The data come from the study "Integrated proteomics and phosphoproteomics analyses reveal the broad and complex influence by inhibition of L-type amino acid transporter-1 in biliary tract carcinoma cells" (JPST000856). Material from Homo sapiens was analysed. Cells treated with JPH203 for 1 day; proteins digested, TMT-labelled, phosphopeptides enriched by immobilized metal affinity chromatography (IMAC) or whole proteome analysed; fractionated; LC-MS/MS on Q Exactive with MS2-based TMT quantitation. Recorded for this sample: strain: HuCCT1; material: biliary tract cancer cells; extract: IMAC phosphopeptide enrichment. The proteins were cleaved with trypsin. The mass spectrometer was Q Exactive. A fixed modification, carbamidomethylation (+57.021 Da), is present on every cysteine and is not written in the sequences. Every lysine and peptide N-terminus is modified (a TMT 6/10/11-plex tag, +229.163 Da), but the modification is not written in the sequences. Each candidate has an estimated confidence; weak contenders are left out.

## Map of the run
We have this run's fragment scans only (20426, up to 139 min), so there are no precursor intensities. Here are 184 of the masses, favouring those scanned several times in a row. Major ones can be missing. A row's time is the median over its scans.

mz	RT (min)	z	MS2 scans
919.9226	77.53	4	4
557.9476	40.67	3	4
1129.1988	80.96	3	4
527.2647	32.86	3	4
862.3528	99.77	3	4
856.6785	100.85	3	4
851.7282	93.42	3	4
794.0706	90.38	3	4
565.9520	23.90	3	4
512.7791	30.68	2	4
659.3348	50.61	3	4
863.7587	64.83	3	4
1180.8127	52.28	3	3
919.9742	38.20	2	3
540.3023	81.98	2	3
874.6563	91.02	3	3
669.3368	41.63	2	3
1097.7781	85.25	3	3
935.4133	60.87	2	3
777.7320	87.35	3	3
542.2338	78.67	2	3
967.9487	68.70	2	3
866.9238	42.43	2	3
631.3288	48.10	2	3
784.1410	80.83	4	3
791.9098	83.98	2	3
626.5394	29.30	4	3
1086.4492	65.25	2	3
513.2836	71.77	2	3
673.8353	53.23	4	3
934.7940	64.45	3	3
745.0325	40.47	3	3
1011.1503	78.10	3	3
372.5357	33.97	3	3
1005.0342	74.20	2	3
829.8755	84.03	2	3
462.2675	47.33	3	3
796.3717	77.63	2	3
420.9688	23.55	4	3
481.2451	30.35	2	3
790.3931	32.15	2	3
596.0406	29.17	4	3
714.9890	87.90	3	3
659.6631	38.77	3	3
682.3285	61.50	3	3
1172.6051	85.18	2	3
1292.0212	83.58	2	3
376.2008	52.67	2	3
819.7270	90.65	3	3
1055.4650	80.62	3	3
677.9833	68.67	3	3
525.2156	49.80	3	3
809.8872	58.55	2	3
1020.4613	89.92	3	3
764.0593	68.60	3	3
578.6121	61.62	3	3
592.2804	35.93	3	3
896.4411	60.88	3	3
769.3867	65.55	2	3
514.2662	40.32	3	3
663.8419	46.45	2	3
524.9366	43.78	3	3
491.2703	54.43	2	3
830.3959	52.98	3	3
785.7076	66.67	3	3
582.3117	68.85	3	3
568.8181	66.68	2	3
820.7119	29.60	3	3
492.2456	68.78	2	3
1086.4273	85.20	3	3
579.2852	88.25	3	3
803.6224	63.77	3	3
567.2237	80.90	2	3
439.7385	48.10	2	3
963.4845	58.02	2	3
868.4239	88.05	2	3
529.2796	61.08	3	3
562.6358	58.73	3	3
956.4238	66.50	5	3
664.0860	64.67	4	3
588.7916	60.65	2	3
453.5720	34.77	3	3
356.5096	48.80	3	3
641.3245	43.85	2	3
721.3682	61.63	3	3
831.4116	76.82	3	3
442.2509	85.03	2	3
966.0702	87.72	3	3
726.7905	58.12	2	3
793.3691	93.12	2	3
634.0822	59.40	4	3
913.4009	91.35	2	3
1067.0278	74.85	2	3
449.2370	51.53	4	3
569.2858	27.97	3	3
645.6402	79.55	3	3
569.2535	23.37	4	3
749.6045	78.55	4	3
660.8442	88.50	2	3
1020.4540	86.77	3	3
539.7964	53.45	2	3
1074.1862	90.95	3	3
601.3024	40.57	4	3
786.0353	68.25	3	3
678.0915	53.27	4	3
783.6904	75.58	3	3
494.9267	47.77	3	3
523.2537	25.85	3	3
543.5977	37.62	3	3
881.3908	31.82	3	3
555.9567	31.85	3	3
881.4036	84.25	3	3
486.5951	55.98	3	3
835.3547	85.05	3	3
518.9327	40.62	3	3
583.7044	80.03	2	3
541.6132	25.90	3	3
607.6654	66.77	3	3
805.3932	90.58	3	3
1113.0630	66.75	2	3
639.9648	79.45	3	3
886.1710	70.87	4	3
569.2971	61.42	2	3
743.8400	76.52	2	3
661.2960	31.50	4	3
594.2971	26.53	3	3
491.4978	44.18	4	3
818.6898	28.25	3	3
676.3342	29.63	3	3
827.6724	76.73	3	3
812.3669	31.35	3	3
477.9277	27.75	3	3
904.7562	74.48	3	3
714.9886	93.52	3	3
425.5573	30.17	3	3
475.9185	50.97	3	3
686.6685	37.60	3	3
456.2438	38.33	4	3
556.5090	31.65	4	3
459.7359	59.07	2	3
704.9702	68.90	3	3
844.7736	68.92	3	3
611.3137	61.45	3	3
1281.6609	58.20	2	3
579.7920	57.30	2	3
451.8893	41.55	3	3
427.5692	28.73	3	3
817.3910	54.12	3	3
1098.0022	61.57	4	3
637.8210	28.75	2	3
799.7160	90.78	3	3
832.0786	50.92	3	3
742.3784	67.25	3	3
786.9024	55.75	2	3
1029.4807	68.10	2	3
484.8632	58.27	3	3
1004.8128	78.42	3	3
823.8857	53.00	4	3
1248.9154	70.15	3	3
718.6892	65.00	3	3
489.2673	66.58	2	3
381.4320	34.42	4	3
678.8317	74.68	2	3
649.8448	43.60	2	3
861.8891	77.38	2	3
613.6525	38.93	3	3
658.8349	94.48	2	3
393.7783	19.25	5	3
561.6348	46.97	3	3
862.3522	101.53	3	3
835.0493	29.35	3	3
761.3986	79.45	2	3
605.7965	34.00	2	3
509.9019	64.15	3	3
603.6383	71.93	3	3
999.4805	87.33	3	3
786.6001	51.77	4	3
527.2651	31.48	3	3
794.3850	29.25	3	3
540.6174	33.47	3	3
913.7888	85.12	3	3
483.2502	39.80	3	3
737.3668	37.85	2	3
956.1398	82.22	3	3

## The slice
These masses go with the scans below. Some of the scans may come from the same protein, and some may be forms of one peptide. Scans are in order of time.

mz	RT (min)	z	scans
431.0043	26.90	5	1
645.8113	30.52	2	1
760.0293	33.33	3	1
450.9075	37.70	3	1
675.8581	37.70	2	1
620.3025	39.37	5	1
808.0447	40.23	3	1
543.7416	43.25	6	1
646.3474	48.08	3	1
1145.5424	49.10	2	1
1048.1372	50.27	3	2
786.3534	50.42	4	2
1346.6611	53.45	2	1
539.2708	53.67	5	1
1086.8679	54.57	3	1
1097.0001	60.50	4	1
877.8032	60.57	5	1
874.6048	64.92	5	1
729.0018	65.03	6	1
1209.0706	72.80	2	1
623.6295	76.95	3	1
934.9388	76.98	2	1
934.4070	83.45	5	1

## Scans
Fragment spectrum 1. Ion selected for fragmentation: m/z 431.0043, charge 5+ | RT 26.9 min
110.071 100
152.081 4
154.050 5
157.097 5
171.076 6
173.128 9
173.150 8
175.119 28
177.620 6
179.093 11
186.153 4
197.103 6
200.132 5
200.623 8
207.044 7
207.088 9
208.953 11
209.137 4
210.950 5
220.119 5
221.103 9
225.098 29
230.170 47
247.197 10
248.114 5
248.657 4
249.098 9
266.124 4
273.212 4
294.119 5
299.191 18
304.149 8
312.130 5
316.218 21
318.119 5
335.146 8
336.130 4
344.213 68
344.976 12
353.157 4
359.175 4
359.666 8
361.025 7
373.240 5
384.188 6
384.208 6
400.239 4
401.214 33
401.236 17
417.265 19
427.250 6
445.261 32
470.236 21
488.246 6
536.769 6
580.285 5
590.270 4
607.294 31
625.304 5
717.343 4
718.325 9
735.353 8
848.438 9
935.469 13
Peak assignments: 175.119 = y(1) | 401.214 = y(3) | 344.213 = b(1) | 445.261 = b(2) | 384.188 = y(3)-17 | 470.236 = y(4)-98 | 607.294 = y(5)-98 | 304.149 = y(5)-98^2 | 735.353 = y(6)-98 | 848.438 = y(7)-98 | 935.469 = y(8)-98 | 536.769 = y(9)-98^2 | 580.285 = y(10)-98^2 | 427.250 = b(2)-18 | 316.218 = a(1) | 417.265 = a(2) | 197.103 = internal-HS-28 | 207.088 = internal-HS-18 | 225.098 = internal-HS | 266.124 = internal-QH | 294.119 = internal-SHS-18 | 312.130 = internal-SHS | 335.146 = internal-SQH-18 | 353.157 = internal-SQH | 110.071 = imm. H | 230.170 = cleaved tag
Proposed sequence: NTPSQHSHSIQHS[Phospho]PER, probability 99%
Protein: Bcl-2-associated transcription factor 1 (BCLAF1, Q9NYF8)

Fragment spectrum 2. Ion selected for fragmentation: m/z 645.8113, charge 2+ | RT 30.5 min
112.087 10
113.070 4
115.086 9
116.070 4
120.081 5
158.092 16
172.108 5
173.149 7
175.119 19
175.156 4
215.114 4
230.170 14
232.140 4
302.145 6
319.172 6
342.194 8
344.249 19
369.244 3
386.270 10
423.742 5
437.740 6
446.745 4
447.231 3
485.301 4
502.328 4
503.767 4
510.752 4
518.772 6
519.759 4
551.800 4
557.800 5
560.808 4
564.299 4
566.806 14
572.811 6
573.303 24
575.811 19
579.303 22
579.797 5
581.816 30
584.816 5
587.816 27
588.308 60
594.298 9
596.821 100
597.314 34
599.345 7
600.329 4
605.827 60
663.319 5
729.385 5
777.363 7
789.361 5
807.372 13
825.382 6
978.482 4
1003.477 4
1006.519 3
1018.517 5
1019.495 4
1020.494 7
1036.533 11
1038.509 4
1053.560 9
Peak assignments: 175.119 = y(1) | 232.140 = y(2) | 319.172 = y(3) | 447.231 = y(4) | 594.298 = y(5) | 386.270 = b(1) | 158.092 = y(1)-17 | 215.114 = y(2)-17 | 302.145 = y(3)-17 | 663.319 = y(6)-98 | 807.372 = y(8)-98 | 599.345 = b(4)-98 | 437.740 = b(6)-98^2 | 1018.517 = b(8)-98 | 502.328 = a(3) | 596.821 = parent-98^2 | 112.087 = imm. R-17 | 120.081 = imm. F | 230.170 = cleaved tag
Proposed sequence: RGSS[Phospho]FQSGR, probability 95%
Protein: Exocyst complex component 2 (EXOC2, Q96KP1)

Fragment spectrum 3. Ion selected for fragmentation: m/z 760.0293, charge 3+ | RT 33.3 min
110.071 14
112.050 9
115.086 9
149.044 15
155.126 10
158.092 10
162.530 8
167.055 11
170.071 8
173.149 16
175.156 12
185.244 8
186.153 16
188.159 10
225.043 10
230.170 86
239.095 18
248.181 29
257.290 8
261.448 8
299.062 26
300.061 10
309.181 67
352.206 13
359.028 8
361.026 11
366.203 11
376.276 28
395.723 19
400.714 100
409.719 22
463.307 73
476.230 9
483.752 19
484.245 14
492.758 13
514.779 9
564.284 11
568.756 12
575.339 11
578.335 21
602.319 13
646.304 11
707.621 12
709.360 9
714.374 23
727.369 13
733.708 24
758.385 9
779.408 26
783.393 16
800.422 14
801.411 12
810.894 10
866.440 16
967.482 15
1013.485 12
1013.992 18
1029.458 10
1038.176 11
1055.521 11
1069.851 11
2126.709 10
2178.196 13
Peak assignments: 376.276 = y(1) | 463.307 = y(2) | 578.335 = y(3) | 779.408 = y(5) | 866.440 = y(6) | 967.482 = y(7) | 484.245 = y(7)^2 | 309.181 = b(4)^2 | 366.203 = b(5)^2 | 714.374 = b(5)-17 | 800.422 = b(6)-98 | 400.714 = b(6)-98^2 | 492.758 = b(8)-98^2 | 727.369 = parent-98^3 | 230.170 = cleaved tag
Proposed sequence: SSGRNS[Phospho]PSAASTSSNDSK, probability 55%; else SSGRNSPS[Phospho]AASTSSNDSK, probability 40%
Localization is not certain.
Protein: Arginine-glutamic acid dipeptide repeats protein (RERE, Q9P2R6)

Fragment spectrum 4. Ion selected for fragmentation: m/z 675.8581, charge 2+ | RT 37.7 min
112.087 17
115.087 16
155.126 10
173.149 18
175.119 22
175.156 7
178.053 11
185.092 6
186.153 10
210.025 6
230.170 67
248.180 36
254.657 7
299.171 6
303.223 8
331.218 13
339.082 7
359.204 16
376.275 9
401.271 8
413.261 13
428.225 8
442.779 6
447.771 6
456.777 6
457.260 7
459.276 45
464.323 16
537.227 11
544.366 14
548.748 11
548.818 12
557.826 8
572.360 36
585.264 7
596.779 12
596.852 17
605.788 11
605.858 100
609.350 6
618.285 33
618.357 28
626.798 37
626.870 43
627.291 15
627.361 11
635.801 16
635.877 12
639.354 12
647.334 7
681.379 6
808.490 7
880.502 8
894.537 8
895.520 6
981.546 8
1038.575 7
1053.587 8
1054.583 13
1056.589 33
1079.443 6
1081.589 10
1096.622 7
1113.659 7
Peak assignments: 175.119 = y(1) | 359.204 = y(3) | 331.218 = b(1) | 459.276 = b(2) | 572.360 = b(3) | 413.261 = b(5)^2 | 428.225 = y(4)-98 | 681.379 = y(6)-98 | 808.490 = b(5)-17 | 894.537 = b(6)-98 | 447.771 = b(6)-98^2 | 303.223 = a(1) | 544.366 = a(3) | 626.870 = parent-98^2 | 112.087 = imm. R-17 | 230.170 = cleaved tag
Proposed sequence: TQIPRS[Phospho]PSR, probability 95%; else TQIPRSPS[Phospho]R, probability 5%
Localization is not certain.
Protein: Ras-related protein Rab-42 (RAB42, Q8N4Z0)

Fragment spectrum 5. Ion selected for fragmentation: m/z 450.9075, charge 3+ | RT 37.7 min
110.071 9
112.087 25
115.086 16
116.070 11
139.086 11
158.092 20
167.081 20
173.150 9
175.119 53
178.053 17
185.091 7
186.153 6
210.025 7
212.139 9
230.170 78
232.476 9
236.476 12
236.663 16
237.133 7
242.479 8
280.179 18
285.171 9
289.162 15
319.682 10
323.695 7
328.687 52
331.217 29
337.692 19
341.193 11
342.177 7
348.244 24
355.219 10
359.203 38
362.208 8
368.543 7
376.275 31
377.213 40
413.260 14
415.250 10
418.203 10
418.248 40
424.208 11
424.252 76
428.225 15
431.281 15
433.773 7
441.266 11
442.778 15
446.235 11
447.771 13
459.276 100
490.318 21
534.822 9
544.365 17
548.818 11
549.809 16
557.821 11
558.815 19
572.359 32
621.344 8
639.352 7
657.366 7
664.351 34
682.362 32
Same neutral mass as scan 4, at another charge and at about the same time. Shared peaks include that scan's b(1), b(2), b(3), b(5)^2, y(1) and y(3).
Peak assignments: 175.119 = y(1) | 359.203 = y(3) | 331.217 = b(1) | 459.276 = b(2) | 572.359 = b(3) | 413.260 = b(5)^2 | 158.092 = y(1)-17 | 341.193 = y(3)-18 | 342.177 = y(3)-17 | 428.225 = y(4)-98 | 441.266 = b(2)-18 | 447.771 = b(6)-98^2 | 431.281 = a(2) | 544.365 = a(3) | 418.248 = parent-98^3 | 112.087 = imm. R-17 | 230.170 = cleaved tag
Proposed sequence: TQIPRS[Phospho]PSR, probability 99%
Protein: Ras-related protein Rab-42 (RAB42, Q8N4Z0)

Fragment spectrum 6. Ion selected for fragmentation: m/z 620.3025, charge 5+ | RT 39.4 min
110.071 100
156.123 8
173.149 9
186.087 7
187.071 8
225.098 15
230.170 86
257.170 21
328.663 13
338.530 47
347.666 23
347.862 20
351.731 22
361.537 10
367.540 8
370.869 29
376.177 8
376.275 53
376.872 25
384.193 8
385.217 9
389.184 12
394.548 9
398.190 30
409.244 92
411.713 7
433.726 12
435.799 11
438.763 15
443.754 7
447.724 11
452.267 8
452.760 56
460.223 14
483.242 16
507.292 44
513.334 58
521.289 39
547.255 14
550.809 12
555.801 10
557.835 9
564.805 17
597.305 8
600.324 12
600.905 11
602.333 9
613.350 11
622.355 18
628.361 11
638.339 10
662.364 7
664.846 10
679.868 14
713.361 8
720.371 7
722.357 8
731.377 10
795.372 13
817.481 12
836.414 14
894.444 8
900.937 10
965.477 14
Peak assignments: 376.275 = y(1) | 513.334 = y(2) | 257.170 = y(2)^2 | 628.361 = y(3) | 557.835 = y(5)^2 | 622.355 = y(6)^2 | 679.868 = y(7)^2 | 351.731 = b(2)^2 | 817.481 = b(3) | 409.244 = b(3)^2 | 452.760 = b(4)^2 | 521.289 = b(5)^2 | 347.862 = b(5)^3 | 564.805 = b(6)^2 | 376.872 = b(6)^3 | 600.324 = b(7)^2 | 664.846 = b(8)^2 | 722.357 = b(9)^2 | 613.350 = y(6)-18^2 | 836.414 = y(10)-98^2 | 900.937 = y(11)-98^2 | 443.754 = b(4)-18^2 | 555.801 = b(6)-18^2 | 225.098 = internal-SH | 602.333 = internal-DEK | 731.377 = internal-EDEK | 110.071 = imm. H | 230.170 = cleaved tag
Proposed sequence: KDDSHSAEDS[Phospho]EDEKEDHK, probability 99%
Protein: Nuclear ubiquitous casein and cyclin-dependent kinase substrate 1 (NUCKS1, Q9H1E3)

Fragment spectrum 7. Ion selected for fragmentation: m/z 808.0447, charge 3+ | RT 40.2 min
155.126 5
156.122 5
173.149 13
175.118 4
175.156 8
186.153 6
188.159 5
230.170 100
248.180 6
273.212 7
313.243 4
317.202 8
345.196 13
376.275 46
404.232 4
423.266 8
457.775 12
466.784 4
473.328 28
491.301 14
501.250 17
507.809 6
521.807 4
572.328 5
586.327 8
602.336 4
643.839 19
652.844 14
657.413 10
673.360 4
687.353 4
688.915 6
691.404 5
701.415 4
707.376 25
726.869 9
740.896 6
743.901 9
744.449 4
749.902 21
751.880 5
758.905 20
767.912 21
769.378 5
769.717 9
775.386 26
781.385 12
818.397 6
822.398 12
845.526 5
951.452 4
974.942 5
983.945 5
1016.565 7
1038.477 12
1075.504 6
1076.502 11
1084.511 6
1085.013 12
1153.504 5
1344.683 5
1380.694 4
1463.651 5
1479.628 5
Peak assignments: 376.275 = y(1) | 491.301 = y(2) | 707.376 = y(4) | 822.398 = y(5) | 951.452 = y(6) | 1038.477 = y(7) | 1153.504 = y(8) | 317.202 = b(1) | 845.526 = b(4) | 423.266 = b(4)^2 | 602.336 = y(3)-18 | 1479.628 = y(11)-98 | 457.775 = b(5)-98^2 | 521.807 = b(6)-98^2 | 586.327 = b(7)-98^2 | 643.839 = b(8)-98^2 | 687.353 = b(9)-98^2 | 751.880 = b(10)-98^2 | 974.942 = b(14)-98^2 | 775.386 = parent-98^3 | 230.170 = cleaved tag
Proposed sequence: SGKNS[Phospho]QEDSEDSEDK, probability 99%
Protein: Nuclear ubiquitous casein and cyclin-dependent kinase substrate 1 (NUCKS1, Q9H1E3)

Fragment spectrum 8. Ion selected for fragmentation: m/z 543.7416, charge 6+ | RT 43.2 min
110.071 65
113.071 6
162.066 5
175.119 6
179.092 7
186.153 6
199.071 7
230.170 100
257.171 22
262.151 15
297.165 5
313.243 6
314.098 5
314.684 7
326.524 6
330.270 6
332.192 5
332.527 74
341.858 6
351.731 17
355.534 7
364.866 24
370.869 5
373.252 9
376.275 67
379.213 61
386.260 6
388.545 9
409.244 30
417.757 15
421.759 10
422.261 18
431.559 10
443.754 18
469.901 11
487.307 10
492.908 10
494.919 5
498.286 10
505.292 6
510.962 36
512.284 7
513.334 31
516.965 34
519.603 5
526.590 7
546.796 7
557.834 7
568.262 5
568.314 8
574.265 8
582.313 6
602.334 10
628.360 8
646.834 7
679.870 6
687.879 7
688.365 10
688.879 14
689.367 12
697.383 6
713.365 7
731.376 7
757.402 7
Against scan 6, this peptide measures about 159.93 Da heavier. Recurring here: scan 6's b(2)^2, b(3)^2, y(1), y(2), y(2)^2, y(3), y(5)^2 and y(7)^2.
Peak assignments: 376.275 = y(1) | 513.334 = y(2) | 257.171 = y(2)^2 | 628.360 = y(3) | 314.684 = y(3)^2 | 757.402 = y(4) | 557.834 = y(5)^2 | 679.870 = y(7)^2 | 351.731 = b(2)^2 | 409.244 = b(3)^2 | 443.754 = b(4)-98^2 | 512.284 = b(5)-98^2 | 602.334 = internal-DEK | 731.376 = internal-EDEK | 110.071 = imm. H | 230.170 = cleaved tag
Proposed sequence: KDDS[Phospho]HS[Phospho]AEDS[Phospho]EDEKEDHK, probability 98%
Protein: Nuclear ubiquitous casein and cyclin-dependent kinase substrate 1 (NUCKS1, Q9H1E3)

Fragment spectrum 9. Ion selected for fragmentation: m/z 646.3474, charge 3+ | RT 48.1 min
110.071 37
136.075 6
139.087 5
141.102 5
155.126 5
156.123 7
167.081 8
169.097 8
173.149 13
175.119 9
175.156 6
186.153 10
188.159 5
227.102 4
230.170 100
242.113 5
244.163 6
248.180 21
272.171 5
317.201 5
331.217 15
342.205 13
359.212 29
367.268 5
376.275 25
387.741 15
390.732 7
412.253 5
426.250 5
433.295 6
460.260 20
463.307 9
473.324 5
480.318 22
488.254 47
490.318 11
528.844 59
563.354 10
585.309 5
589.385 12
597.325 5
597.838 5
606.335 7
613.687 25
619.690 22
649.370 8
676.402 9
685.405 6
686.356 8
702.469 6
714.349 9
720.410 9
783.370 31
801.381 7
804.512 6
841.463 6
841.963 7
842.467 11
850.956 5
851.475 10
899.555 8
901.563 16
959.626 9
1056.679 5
Peak assignments: 376.275 = y(1) | 367.268 = y(2)^2 | 959.626 = y(4) | 480.318 = y(4)^2 | 1056.679 = y(5) | 528.844 = y(5)^2 | 359.212 = b(1) | 488.254 = b(2) | 585.309 = b(3) | 714.349 = b(4) | 563.354 = y(6)-98^2 | 676.402 = y(8)-98^2 | 783.370 = b(5)-98 | 331.217 = a(1) | 460.260 = a(2) | 686.356 = a(4) | 613.687 = parent-98^3 | 230.170 = cleaved tag
Proposed sequence: EEPES[Phospho]PPEKK, probability 99%
Protein: Nuclear ubiquitous casein and cyclin-dependent kinase substrate 1 (NUCKS1, Q9H1E3)

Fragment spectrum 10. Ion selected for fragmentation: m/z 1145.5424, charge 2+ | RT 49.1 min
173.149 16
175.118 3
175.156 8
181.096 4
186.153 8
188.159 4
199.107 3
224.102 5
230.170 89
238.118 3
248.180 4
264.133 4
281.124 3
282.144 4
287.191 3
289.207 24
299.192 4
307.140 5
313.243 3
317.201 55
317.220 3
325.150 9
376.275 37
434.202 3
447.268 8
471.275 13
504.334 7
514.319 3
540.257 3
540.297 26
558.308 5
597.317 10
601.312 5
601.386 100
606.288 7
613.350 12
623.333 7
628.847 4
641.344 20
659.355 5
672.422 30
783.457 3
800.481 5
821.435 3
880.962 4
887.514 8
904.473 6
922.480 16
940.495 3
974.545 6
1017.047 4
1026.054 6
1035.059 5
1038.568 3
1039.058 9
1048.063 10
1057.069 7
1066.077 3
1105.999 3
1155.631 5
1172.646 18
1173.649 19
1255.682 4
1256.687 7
Peak assignments: 376.275 = y(1) | 504.334 = y(2) | 601.386 = y(3) | 672.422 = y(4) | 800.481 = y(5) | 887.514 = y(6) | 974.545 = y(7) | 1172.646 = y(9) | 317.201 = b(1) | 471.275 = b(3) | 558.308 = b(4) | 659.355 = b(5) | 783.457 = y(5)-17 | 1255.682 = y(10)-98 | 540.297 = b(4)-18 | 641.344 = b(5)-18 | 289.207 = a(1) | 181.096 = internal-TP-18 | 199.107 = internal-TP | 230.170 = cleaved tag | 1173.649 = y(9) isotope
Proposed sequence: SPGSTPT[Phospho]T[Phospho]PTSSQAPQK, probability 60%; else SPGST[Phospho]PTT[Phospho]PTSSQAPQK, probability 35%
Localization is not certain.
Protein: Nuclear pore complex protein Nup214 (NUP214, P35658)

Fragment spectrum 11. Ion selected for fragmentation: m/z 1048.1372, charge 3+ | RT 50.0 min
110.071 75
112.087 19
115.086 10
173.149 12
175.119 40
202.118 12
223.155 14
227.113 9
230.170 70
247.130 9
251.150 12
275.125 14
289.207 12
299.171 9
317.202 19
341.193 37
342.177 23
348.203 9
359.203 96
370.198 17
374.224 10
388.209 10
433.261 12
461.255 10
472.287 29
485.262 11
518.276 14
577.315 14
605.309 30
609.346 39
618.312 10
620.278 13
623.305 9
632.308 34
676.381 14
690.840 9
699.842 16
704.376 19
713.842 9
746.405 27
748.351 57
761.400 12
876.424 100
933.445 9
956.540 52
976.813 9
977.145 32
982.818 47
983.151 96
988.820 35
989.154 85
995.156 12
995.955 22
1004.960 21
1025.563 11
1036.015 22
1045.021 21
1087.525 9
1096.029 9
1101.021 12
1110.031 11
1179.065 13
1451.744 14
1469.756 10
Peak assignments: 175.119 = y(1) | 359.203 = y(3) | 472.287 = y(4) | 609.346 = y(5) | 746.405 = y(6) | 956.540 = y(8) | 1469.756 = y(13) | 317.202 = b(1) | 374.224 = b(2) | 461.255 = b(3) | 518.276 = b(4) | 605.309 = b(5) | 704.376 = b(6) | 761.400 = b(7) | 876.424 = b(8) | 933.445 = b(9) | 632.308 = b(12)^2 | 341.193 = y(3)-18 | 342.177 = y(3)-17 | 1025.563 = y(9)-18 | 1451.744 = y(13)-18 | 623.305 = b(12)-18^2 | 289.207 = a(1) | 433.261 = a(3) | 577.315 = a(5) | 676.381 = a(6) | 223.155 = internal-IH-28 | 247.130 = internal-HH-28 | 251.150 = internal-IH | 275.125 = internal-HH | 348.203 = internal-PIH | 388.209 = internal-IHH | 485.262 = internal-PIHH | 110.071 = imm. H | 112.087 = imm. R-17 | 230.170 = cleaved tag
Proposed sequence: SGSGSVGN[Deamidated]GSSRY[Phospho]S[Phospho]PSQNSPIHHIPSR, probability 90%
Protein: Bcl-2-associated transcription factor 1 (BCLAF1, Q9NYF8)

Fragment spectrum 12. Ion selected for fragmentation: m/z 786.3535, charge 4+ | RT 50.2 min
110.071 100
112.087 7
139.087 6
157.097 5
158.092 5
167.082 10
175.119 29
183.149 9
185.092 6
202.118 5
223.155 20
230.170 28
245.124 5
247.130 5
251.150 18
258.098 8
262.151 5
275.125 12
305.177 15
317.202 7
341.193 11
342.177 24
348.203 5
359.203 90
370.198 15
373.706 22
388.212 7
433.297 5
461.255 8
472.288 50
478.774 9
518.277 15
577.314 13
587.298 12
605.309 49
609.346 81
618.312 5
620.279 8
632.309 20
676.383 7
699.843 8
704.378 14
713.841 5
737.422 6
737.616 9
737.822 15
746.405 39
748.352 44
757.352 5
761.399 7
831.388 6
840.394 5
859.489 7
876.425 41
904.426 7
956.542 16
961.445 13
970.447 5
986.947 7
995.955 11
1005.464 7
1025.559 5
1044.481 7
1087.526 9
Same neutral mass as scan 11, in a different charge state and at about the same time. A modification may sit on another residue here, which would move the fragments between the two sites. The peaks in common include that scan's b(7), b(8), y(1), y(3), y(4), y(5), y(6) and y(8).
Peak assignments: 175.119 = y(1) | 262.151 = y(2) | 359.203 = y(3) | 472.288 = y(4) | 609.346 = y(5) | 305.177 = y(5)^2 | 746.405 = y(6) | 373.706 = y(6)^2 | 859.489 = y(7) | 956.542 = y(8) | 478.774 = y(8)^2 | 317.202 = b(1) | 461.255 = b(3) | 518.277 = b(4) | 605.309 = b(5) | 704.378 = b(6) | 761.399 = b(7) | 876.425 = b(8) | 158.092 = y(1)-17 | 245.124 = y(2)-17 | 341.193 = y(3)-18 | 342.177 = y(3)-17 | 1025.559 = y(9)-98 | 587.298 = b(5)-18 | 748.352 = b(14)-98^2 | 840.394 = b(16)-98^2 | 904.426 = b(17)-98^2 | 961.445 = b(18)-98^2 | 577.314 = a(5) | 676.383 = a(6) | 157.097 = internal-VG | 167.082 = internal-SP-18 | 185.092 = internal-SP | 223.155 = internal-IH-28 | 247.130 = internal-HH-28 | 251.150 = internal-IH | 275.125 = internal-HH | 348.203 = internal-PIH | 388.212 = internal-IHH | 110.071 = imm. H | 112.087 = imm. R-17 | 230.170 = cleaved tag
Proposed sequence: SGSGSVGN[Deamidated]GS[Phospho]SRYSPSQNS[Phospho]PIHHIPSR, probability 90%
Protein: Bcl-2-associated transcription factor 1 (BCLAF1, Q9NYF8)

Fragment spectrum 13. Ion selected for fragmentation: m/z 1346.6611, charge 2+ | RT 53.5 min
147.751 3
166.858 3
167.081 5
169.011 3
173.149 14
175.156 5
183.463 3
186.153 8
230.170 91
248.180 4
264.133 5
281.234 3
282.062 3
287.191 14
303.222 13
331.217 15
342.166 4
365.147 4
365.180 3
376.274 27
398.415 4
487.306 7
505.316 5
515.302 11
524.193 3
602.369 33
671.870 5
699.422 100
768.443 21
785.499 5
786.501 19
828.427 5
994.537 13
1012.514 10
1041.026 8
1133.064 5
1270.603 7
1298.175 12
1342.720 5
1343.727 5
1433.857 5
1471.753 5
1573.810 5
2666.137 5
Peak assignments: 376.274 = y(1) | 505.316 = y(2) | 602.369 = y(3) | 699.422 = y(4) | 331.217 = b(1) | 515.302 = b(3) | 1342.720 = b(8) | 671.870 = b(8)^2 | 1471.753 = b(9) | 768.443 = y(5)-98 | 994.537 = y(7)-98 | 303.222 = a(1) | 487.306 = a(3) | 828.427 = internal-PKEED | 230.170 = cleaved tag | 1343.727 = b(8) isotope
Proposed sequence: TPSPKEEDEEPES[Phospho]PPEK, probability 99%
Protein: Nuclear ubiquitous casein and cyclin-dependent kinase substrate 1 (NUCKS1, Q9H1E3)

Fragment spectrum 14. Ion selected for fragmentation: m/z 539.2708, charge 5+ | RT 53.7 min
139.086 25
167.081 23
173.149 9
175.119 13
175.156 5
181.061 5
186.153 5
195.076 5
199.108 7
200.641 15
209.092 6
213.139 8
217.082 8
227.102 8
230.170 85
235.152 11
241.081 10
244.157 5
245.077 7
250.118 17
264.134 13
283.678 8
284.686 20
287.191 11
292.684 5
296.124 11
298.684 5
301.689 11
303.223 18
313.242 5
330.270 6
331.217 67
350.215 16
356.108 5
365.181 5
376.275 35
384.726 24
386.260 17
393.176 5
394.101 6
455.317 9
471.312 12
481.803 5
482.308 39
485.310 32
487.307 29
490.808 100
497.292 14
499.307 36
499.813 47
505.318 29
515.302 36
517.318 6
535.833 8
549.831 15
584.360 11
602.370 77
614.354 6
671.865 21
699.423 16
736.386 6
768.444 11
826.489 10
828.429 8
Same neutral mass as scan 13, at another charge and at about the same time. Shared peaks include that scan's b(1), b(3), b(8)^2, y(1), y(2), y(3) and y(4).
Peak assignments: 376.275 = y(1) | 505.318 = y(2) | 602.370 = y(3) | 301.689 = y(3)^2 | 699.423 = y(4) | 350.215 = y(4)^2 | 331.217 = b(1) | 515.302 = b(3) | 485.310 = b(5)^2 | 549.831 = b(6)^2 | 614.354 = b(7)^2 | 671.865 = b(8)^2 | 736.386 = b(9)^2 | 244.157 = y(2)-18^2 | 584.360 = y(3)-18 | 292.684 = y(3)-18^2 | 768.444 = y(5)-98 | 384.726 = y(5)-98^2 | 497.292 = b(3)-18 | 303.223 = a(1) | 487.307 = a(3) | 199.108 = internal-EP-28 | 209.092 = internal-EP-18 | 217.082 = internal-ED-28 | 227.102 = internal-EP | 245.077 = internal-ED | 394.101 = internal-PES[Phospho] | 455.317 = internal-PK | 828.429 = internal-PKEED | 230.170 = cleaved tag
Proposed sequence: TPSPKEEDEEPES[Phospho]PPEK, probability 99%
Protein: Nuclear ubiquitous casein and cyclin-dependent kinase substrate 1 (NUCKS1, Q9H1E3)

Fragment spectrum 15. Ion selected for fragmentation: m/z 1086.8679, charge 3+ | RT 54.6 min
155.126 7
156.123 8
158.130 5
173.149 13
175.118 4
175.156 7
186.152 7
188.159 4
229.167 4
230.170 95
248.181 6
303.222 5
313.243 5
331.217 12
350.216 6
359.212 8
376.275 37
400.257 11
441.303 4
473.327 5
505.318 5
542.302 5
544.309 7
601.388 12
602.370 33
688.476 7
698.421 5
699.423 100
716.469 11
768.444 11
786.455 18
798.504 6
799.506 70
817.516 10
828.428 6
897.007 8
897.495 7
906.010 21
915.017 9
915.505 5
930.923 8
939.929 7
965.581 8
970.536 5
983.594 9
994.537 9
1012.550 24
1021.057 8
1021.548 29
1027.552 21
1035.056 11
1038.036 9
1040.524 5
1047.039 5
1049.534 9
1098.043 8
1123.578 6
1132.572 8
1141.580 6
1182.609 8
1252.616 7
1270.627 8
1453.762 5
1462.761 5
Compared with scan 14, the neutral mass is about 566.26 Da heavier. Recurring here: scan 14's y(1), y(2), y(3), y(4) and y(4)^2. Moved by the same mass, divided by the ion's charge: scan 14's b(5)^2 to 768.444 (b(7)^2 here).
Peak assignments: 376.275 = y(1) | 505.318 = y(2) | 602.370 = y(3) | 699.423 = y(4) | 350.216 = y(4)^2 | 359.212 = b(1) | 716.469 = b(2) | 817.516 = b(3) | 768.444 = b(7)^2 | 1132.572 = b(13)^2 | 994.537 = y(7)-98 | 1123.578 = y(8)-98 | 1252.616 = y(9)-98 | 1040.524 = y(14)-98^2 | 799.506 = b(3)-18 | 400.257 = b(3)-18^2 | 983.594 = b(5)-98 | 906.010 = b(10)-98^2 | 970.536 = b(11)-98^2 | 1035.056 = b(12)-98^2 | 331.217 = a(1) | 688.476 = a(2) | 828.428 = internal-PKEED | 230.170 = cleaved tag
Proposed sequence: EKTPS[Phospho]PKEEDEEPES[Phospho]PPEK, probability 55%; else EKT[Phospho]PS[Phospho]PKEEDEEPESPPEK, probability 40%
Localization is not certain.
Protein: Nuclear ubiquitous casein and cyclin-dependent kinase substrate 1 (NUCKS1, Q9H1E3)

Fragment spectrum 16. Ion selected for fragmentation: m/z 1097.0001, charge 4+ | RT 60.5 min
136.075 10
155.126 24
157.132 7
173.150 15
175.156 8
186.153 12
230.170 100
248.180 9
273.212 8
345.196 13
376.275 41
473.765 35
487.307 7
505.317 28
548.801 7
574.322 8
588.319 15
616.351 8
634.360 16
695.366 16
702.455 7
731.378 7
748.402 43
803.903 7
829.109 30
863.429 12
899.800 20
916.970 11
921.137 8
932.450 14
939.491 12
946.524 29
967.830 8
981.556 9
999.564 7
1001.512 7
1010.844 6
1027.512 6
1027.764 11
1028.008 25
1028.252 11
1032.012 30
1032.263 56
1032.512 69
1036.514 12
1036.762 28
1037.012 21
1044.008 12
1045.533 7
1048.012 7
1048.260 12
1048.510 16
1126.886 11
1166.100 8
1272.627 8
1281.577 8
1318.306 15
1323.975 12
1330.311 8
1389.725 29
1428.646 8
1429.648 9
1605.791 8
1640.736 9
Peak assignments: 376.275 = y(1) | 505.317 = y(2) | 634.360 = y(3) | 748.402 = y(4) | 863.429 = y(5) | 345.196 = b(1) | 702.455 = b(2) | 946.524 = b(4) | 473.765 = b(4)^2 | 588.319 = b(6)^2 | 1389.725 = b(8) | 695.366 = b(8)^2 | 1605.791 = b(10) | 916.970 = b(12)^2 | 487.307 = y(2)-18 | 616.351 = y(3)-18 | 731.378 = y(4)-17 | 932.450 = y(6)-98 | 1281.577 = y(9)-98 | 1428.646 = y(10)-98 | 136.075 = imm. Y | 230.170 = cleaved tag | 1429.648 = y(10)-98 isotope
Proposed sequence: DKEDTQVDSEARPM[Oxidation]KDET[Phospho]FGEYS[Phospho]DNEEK, probability 95%
Protein: Isoform 2 of Neural cell adhesion molecule L1 (L1CAM, P32004-2) (or a close relative)

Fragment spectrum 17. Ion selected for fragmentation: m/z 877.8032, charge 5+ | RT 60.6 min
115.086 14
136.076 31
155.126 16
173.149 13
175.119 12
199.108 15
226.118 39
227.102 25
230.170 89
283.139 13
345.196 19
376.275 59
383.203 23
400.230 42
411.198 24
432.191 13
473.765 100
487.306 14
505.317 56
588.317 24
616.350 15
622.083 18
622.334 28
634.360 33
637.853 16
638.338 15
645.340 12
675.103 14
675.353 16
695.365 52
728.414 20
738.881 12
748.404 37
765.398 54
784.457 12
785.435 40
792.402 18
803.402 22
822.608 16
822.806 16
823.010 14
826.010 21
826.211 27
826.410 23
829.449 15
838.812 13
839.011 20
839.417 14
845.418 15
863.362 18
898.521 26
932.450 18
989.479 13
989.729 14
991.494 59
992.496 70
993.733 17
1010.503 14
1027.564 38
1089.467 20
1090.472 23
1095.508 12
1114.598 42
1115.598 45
The same neutral mass as scan 16, at another charge and at about the same time. Recurring here: that scan's b(1), b(4)^2, b(6)^2, b(8)^2, y(1), y(2), y(3) and y(4).
Peak assignments: 376.275 = y(1) | 505.317 = y(2) | 634.360 = y(3) | 748.404 = y(4) | 345.196 = b(1) | 473.765 = b(4)^2 | 588.317 = b(6)^2 | 637.853 = b(7)^2 | 695.365 = b(8)^2 | 738.881 = b(9)^2 | 803.402 = b(10)^2 | 487.306 = y(2)-18 | 616.350 = y(3)-18 | 845.418 = y(5)-18 | 932.450 = y(6)-98 | 1095.508 = y(7)-98 | 136.076 = imm. Y | 230.170 = cleaved tag
Proposed sequence: DKEDTQVDSEARPM[Oxidation]KDET[Phospho]FGEYS[Phospho]DNEEK, probability 75%; else DKEDTQVDSEARPM[Oxidation]KDETFGEY[Phospho]S[Phospho]DNEEK, probability 10%
Localization is not certain.
Protein: Isoform 2 of Neural cell adhesion molecule L1 (L1CAM, P32004-2) (or a close relative)

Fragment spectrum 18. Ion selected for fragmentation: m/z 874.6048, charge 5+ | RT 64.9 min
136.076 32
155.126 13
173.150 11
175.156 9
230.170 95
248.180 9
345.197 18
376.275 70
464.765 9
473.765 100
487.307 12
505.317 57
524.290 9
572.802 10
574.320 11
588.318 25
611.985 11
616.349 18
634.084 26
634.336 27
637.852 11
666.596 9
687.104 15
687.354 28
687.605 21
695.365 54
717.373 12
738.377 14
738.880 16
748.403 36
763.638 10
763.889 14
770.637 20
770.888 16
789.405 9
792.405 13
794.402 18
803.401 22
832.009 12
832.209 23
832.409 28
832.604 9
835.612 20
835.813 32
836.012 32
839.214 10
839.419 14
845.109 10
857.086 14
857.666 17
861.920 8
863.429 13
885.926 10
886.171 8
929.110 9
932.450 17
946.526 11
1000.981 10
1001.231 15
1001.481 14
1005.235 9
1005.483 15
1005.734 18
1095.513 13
Relative to scan 16, the neutral mass is about 15.98 Da lighter. Recurring here: that scan's b(4), b(4)^2, b(6)^2, b(8)^2, y(1), y(2), y(4) and y(5).
Peak assignments: 376.275 = y(1) | 505.317 = y(2) | 748.403 = y(4) | 863.429 = y(5) | 345.197 = b(1) | 946.526 = b(4) | 473.765 = b(4)^2 | 524.290 = b(5)^2 | 588.318 = b(6)^2 | 637.852 = b(7)^2 | 695.365 = b(8)^2 | 738.880 = b(9)^2 | 803.401 = b(10)^2 | 845.109 = b(16)^3 | 487.307 = y(2)-18 | 616.349 = y(3)-18 | 932.450 = y(6)-98 | 1095.513 = y(7)-98 | 464.765 = b(4)-18^2 | 794.402 = b(10)-18^2 | 136.076 = imm. Y | 230.170 = cleaved tag
Proposed sequence: DKEDTQVDSEARPMKDET[Phospho]FGEYS[Phospho]DNEEK, probability 90%; else DKEDTQVDS[Phospho]EARPMKDETFGEYS[Phospho]DNEEK, probability 5%
Localization is not certain.
Protein: Isoform 2 of Neural cell adhesion molecule L1 (L1CAM, P32004-2) (or a close relative)

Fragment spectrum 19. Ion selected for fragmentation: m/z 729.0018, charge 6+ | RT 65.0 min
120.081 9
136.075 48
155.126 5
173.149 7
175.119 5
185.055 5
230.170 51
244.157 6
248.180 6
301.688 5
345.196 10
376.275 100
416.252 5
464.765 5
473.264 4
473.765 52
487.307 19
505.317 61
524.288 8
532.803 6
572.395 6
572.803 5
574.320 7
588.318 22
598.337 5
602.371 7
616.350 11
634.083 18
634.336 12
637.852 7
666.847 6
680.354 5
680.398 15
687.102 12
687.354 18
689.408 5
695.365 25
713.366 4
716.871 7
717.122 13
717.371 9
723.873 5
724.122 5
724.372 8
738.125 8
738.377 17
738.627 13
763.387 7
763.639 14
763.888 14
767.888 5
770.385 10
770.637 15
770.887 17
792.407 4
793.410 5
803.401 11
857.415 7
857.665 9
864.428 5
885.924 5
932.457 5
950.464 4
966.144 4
Peak assignments: 376.275 = y(1) | 505.317 = y(2) | 950.464 = y(6) | 345.196 = b(1) | 416.252 = b(3)^2 | 473.765 = b(4)^2 | 524.288 = b(5)^2 | 588.318 = b(6)^2 | 637.852 = b(7)^2 | 695.365 = b(8)^2 | 803.401 = b(10)^2 | 487.307 = y(2)-18 | 244.157 = y(2)-18^2 | 616.350 = y(3)-18 | 932.457 = y(6)-18 | 464.765 = b(4)-18^2 | 120.081 = imm. F | 136.075 = imm. Y | 230.170 = cleaved tag
Proposed sequence: DKEDTQVDSEARPMKDET[Phospho]FGEY[Phospho]SDNEEK, probability 35%; else DKEDTQVDSEARPMKDET[Phospho]FGEYS[Phospho]DNEEK, probability 15%; else DKEDTQVDSEARPMKDETFGEY[Phospho]S[Phospho]DNEEK, probability 15%; else DKEDTQVDS[Phospho]EARPMKDET[Phospho]FGEYSDNEEK, probability 10%
Localization is not certain.
Protein: Isoform 2 of Neural cell adhesion molecule L1 (L1CAM, P32004-2) (or a close relative), if the peptide is right

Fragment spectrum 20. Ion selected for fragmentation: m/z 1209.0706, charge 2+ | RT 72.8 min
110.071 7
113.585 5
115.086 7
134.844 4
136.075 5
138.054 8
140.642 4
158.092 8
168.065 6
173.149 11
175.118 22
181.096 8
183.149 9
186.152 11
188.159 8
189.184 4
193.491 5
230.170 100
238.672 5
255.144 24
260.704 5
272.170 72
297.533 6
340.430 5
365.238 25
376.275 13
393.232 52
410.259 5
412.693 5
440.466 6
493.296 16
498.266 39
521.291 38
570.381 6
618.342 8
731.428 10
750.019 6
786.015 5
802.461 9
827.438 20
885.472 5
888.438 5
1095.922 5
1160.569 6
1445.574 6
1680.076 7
Peak assignments: 175.118 = y(1) | 272.170 = y(2) | 498.266 = y(4) | 393.232 = b(1) | 521.291 = b(2) | 618.342 = b(3) | 731.428 = b(4) | 802.461 = b(5) | 158.092 = y(1)-17 | 255.144 = y(2)-17 | 827.438 = y(7)-98 | 365.238 = a(1) | 493.296 = a(2) | 136.075 = imm. Y | 230.170 = cleaved tag
Proposed sequence: YQPLASTASDNDFVT[Phospho]PEPR, probability 95%
Protein: Condensin complex subunit 1 (NCAPD2, Q15021)

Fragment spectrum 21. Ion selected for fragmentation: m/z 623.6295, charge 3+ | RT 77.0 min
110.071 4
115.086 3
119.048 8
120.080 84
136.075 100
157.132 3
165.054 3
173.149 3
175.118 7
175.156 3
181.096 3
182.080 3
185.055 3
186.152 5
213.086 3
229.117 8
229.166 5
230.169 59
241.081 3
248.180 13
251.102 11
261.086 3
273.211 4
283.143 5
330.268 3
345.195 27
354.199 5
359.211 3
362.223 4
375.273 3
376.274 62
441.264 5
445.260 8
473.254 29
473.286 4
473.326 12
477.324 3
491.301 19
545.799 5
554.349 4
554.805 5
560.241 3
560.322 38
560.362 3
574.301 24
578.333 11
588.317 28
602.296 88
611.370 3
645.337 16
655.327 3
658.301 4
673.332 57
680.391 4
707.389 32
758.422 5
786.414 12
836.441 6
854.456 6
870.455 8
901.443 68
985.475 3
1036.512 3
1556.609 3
Peak assignments: 376.274 = y(1) | 491.301 = y(2) | 658.301 = y(3) | 345.195 = b(1) | 473.254 = b(2) | 602.296 = b(3) | 673.332 = b(4) | 786.414 = b(5) | 901.443 = b(6) | 473.286 = y(2)-18 | 560.322 = y(3)-98 | 707.389 = y(4)-98 | 354.199 = y(4)-98^2 | 870.455 = y(5)-98 | 985.475 = y(6)-98 | 655.327 = b(4)-18 | 445.260 = a(2) | 574.301 = a(3) | 645.337 = a(4) | 758.422 = a(5) | 229.117 = internal-LD | 120.080 = imm. F | 136.075 = imm. Y | 230.169 = cleaved tag
Proposed sequence: DQEALDYFS[Phospho]DK, probability 99%
Protein: Bcl-2-associated transcription factor 1 (BCLAF1, Q9NYF8)

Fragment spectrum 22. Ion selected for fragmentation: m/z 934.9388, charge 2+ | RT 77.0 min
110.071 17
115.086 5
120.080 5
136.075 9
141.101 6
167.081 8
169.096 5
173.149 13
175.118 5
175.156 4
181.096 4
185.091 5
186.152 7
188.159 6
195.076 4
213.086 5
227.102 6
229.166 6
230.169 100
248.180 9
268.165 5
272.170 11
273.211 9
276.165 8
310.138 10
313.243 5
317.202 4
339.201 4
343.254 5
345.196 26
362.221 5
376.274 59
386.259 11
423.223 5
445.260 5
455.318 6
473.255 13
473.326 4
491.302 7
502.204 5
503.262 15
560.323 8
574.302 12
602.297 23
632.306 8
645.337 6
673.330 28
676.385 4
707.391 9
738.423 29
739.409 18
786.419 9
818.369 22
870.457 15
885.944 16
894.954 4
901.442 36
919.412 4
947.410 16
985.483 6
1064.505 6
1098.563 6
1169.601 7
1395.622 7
The same neutral mass as scan 21, in a different charge state and at about the same time. The peaks in common include scan 21's b(1), b(2), b(3), b(4), b(5), b(6), y(1) and y(2).
Peak assignments: 376.274 = y(1) | 491.302 = y(2) | 345.196 = b(1) | 473.255 = b(2) | 602.297 = b(3) | 673.330 = b(4) | 786.419 = b(5) | 901.442 = b(6) | 1064.505 = b(7) | 560.323 = y(3)-98 | 707.391 = y(4)-98 | 870.457 = y(5)-98 | 985.483 = y(6)-98 | 1098.563 = y(7)-98 | 1169.601 = y(8)-98 | 1395.622 = b(10)-98 | 317.202 = a(1) | 445.260 = a(2) | 574.302 = a(3) | 645.337 = a(4) | 885.944 = parent-98^2 | 120.080 = imm. F | 136.075 = imm. Y | 230.169 = cleaved tag
Proposed sequence: DQEALDYFS[Phospho]DK, probability 99%
Protein: Bcl-2-associated transcription factor 1 (BCLAF1, Q9NYF8)

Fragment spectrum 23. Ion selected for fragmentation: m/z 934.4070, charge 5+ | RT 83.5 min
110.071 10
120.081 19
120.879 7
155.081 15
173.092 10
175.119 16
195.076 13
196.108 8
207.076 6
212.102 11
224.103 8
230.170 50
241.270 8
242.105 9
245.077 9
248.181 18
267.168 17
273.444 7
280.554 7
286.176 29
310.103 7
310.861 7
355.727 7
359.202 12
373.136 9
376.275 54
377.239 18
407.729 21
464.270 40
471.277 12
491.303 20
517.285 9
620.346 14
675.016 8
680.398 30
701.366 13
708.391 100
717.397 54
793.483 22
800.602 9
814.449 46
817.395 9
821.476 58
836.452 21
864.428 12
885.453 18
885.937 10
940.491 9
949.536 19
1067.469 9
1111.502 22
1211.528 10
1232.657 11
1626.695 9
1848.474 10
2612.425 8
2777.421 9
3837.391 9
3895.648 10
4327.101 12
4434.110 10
Peak assignments: 376.275 = y(1) | 491.303 = y(2) | 620.346 = y(3) | 717.397 = y(4) | 359.202 = y(4)^2 | 814.449 = y(5) | 407.729 = y(5)^2 | 377.239 = b(1) | 464.270 = b(2) | 708.391 = b(4) | 821.476 = b(5) | 949.536 = b(6) | 940.491 = y(7)-98 | 1232.657 = b(9)-98 | 680.398 = a(4) | 793.483 = a(5) | 155.081 = internal-GP | 245.077 = internal-ED | 373.136 = internal-QDE | 110.071 = imm. H | 120.081 = imm. F | 230.170 = cleaved tag
Proposed sequence: FSPFLQT[Phospho]AEDNTQDEVAGAPADHHGPSDEEQGS[Phospho]PPEDK, probability 75%; else FSPFLQTAEDNT[Phospho]QDEVAGAPADHHGPSDEEQGS[Phospho]PPEDK, probability 5%; else FSPFLQTAEDNTQDEVAGAPADHHGPS[Phospho]DEEQGS[Phospho]PPEDK, probability 5%
Localization is not certain.
Protein: Ras-responsive element-binding protein 1 (RREB1, Q92766)

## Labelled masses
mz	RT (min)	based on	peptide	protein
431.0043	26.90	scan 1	NTPSQHSHSIQHS[Phospho]PER	BCLAF1
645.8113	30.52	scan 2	RGSS[Phospho]FQSGR	EXOC2
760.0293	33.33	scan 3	SSGRNS[Phospho]PSAASTSSNDSK (site uncertain)	RERE
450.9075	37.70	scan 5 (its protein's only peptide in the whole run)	TQIPRS[Phospho]PSR	RAB42 (rests on one peptide)
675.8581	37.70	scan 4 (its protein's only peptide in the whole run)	TQIPRS[Phospho]PSR (site uncertain)	RAB42 (rests on one peptide)
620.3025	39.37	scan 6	KDDSHSAEDS[Phospho]EDEKEDHK	NUCKS1
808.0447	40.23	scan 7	SGKNS[Phospho]QEDSEDSEDK	NUCKS1
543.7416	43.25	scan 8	KDDS[Phospho]HS[Phospho]AEDS[Phospho]EDEKEDHK	NUCKS1
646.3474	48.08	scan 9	EEPES[Phospho]PPEKK	NUCKS1
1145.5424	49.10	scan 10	SPGSTPT[Phospho]T[Phospho]PTSSQAPQK (site uncertain)	NUP214
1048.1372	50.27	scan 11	SGSGSVGN[Deamidated]GSSRY[Phospho]S[Phospho]PSQNSPIHHIPSR	BCLAF1
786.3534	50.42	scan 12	SGSGSVGN[Deamidated]GS[Phospho]SRYSPSQNS[Phospho]PIHHIPSR	BCLAF1
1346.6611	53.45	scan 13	TPSPKEEDEEPES[Phospho]PPEK	NUCKS1
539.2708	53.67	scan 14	TPSPKEEDEEPES[Phospho]PPEK	NUCKS1
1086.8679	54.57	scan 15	EKTPS[Phospho]PKEEDEEPES[Phospho]PPEK (site uncertain)	NUCKS1
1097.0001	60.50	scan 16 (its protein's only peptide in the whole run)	DKEDTQVDSEARPM[Oxidation]KDET[Phospho]FGEYS[Phospho]DNEEK	L1CAM (or a close relative) (rests on one peptide)
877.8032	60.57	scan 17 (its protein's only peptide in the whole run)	DKEDTQVDSEARPM[Oxidation]KDET[Phospho]FGEYS[Phospho]DNEEK (site uncertain)	L1CAM (or a close relative) (rests on one peptide)
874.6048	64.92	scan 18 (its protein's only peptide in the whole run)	DKEDTQVDSEARPMKDET[Phospho]FGEYS[Phospho]DNEEK (site uncertain)	L1CAM (or a close relative) (rests on one peptide)
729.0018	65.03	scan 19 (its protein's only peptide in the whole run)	DKEDTQVDSEARPMKDET[Phospho]FGEY[Phospho]SDNEEK (only a guess)	L1CAM (or a close relative), if the peptide is right (rests on one peptide)
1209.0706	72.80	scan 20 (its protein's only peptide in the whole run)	YQPLASTASDNDFVT[Phospho]PEPR	NCAPD2 (rests on one peptide)
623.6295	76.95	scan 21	DQEALDYFS[Phospho]DK	BCLAF1
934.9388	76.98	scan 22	DQEALDYFS[Phospho]DK	BCLAF1
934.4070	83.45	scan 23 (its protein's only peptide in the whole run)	FSPFLQT[Phospho]AEDNTQDEVAGAPADHHGPSDEEQGS[Phospho]PPEDK (site uncertain)	RREB1 (rests on one peptide)

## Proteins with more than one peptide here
- Scans 1, 11, 12, 21 and 22: 3 peptides of Bcl-2-associated transcription factor 1 (BCLAF1, Q9NYF8). These scans cover residues 256-298 and 377-387 of its 920 residues.
- Scans 6, 7, 8, 9, 13, 14 and 15: 5 peptides of Nuclear ubiquitous casein and cyclin-dependent kinase substrate 1 (NUCKS1, Q9H1E3). These scans cover residues 50-64, 70-87 and 200-219 of its 243 residues.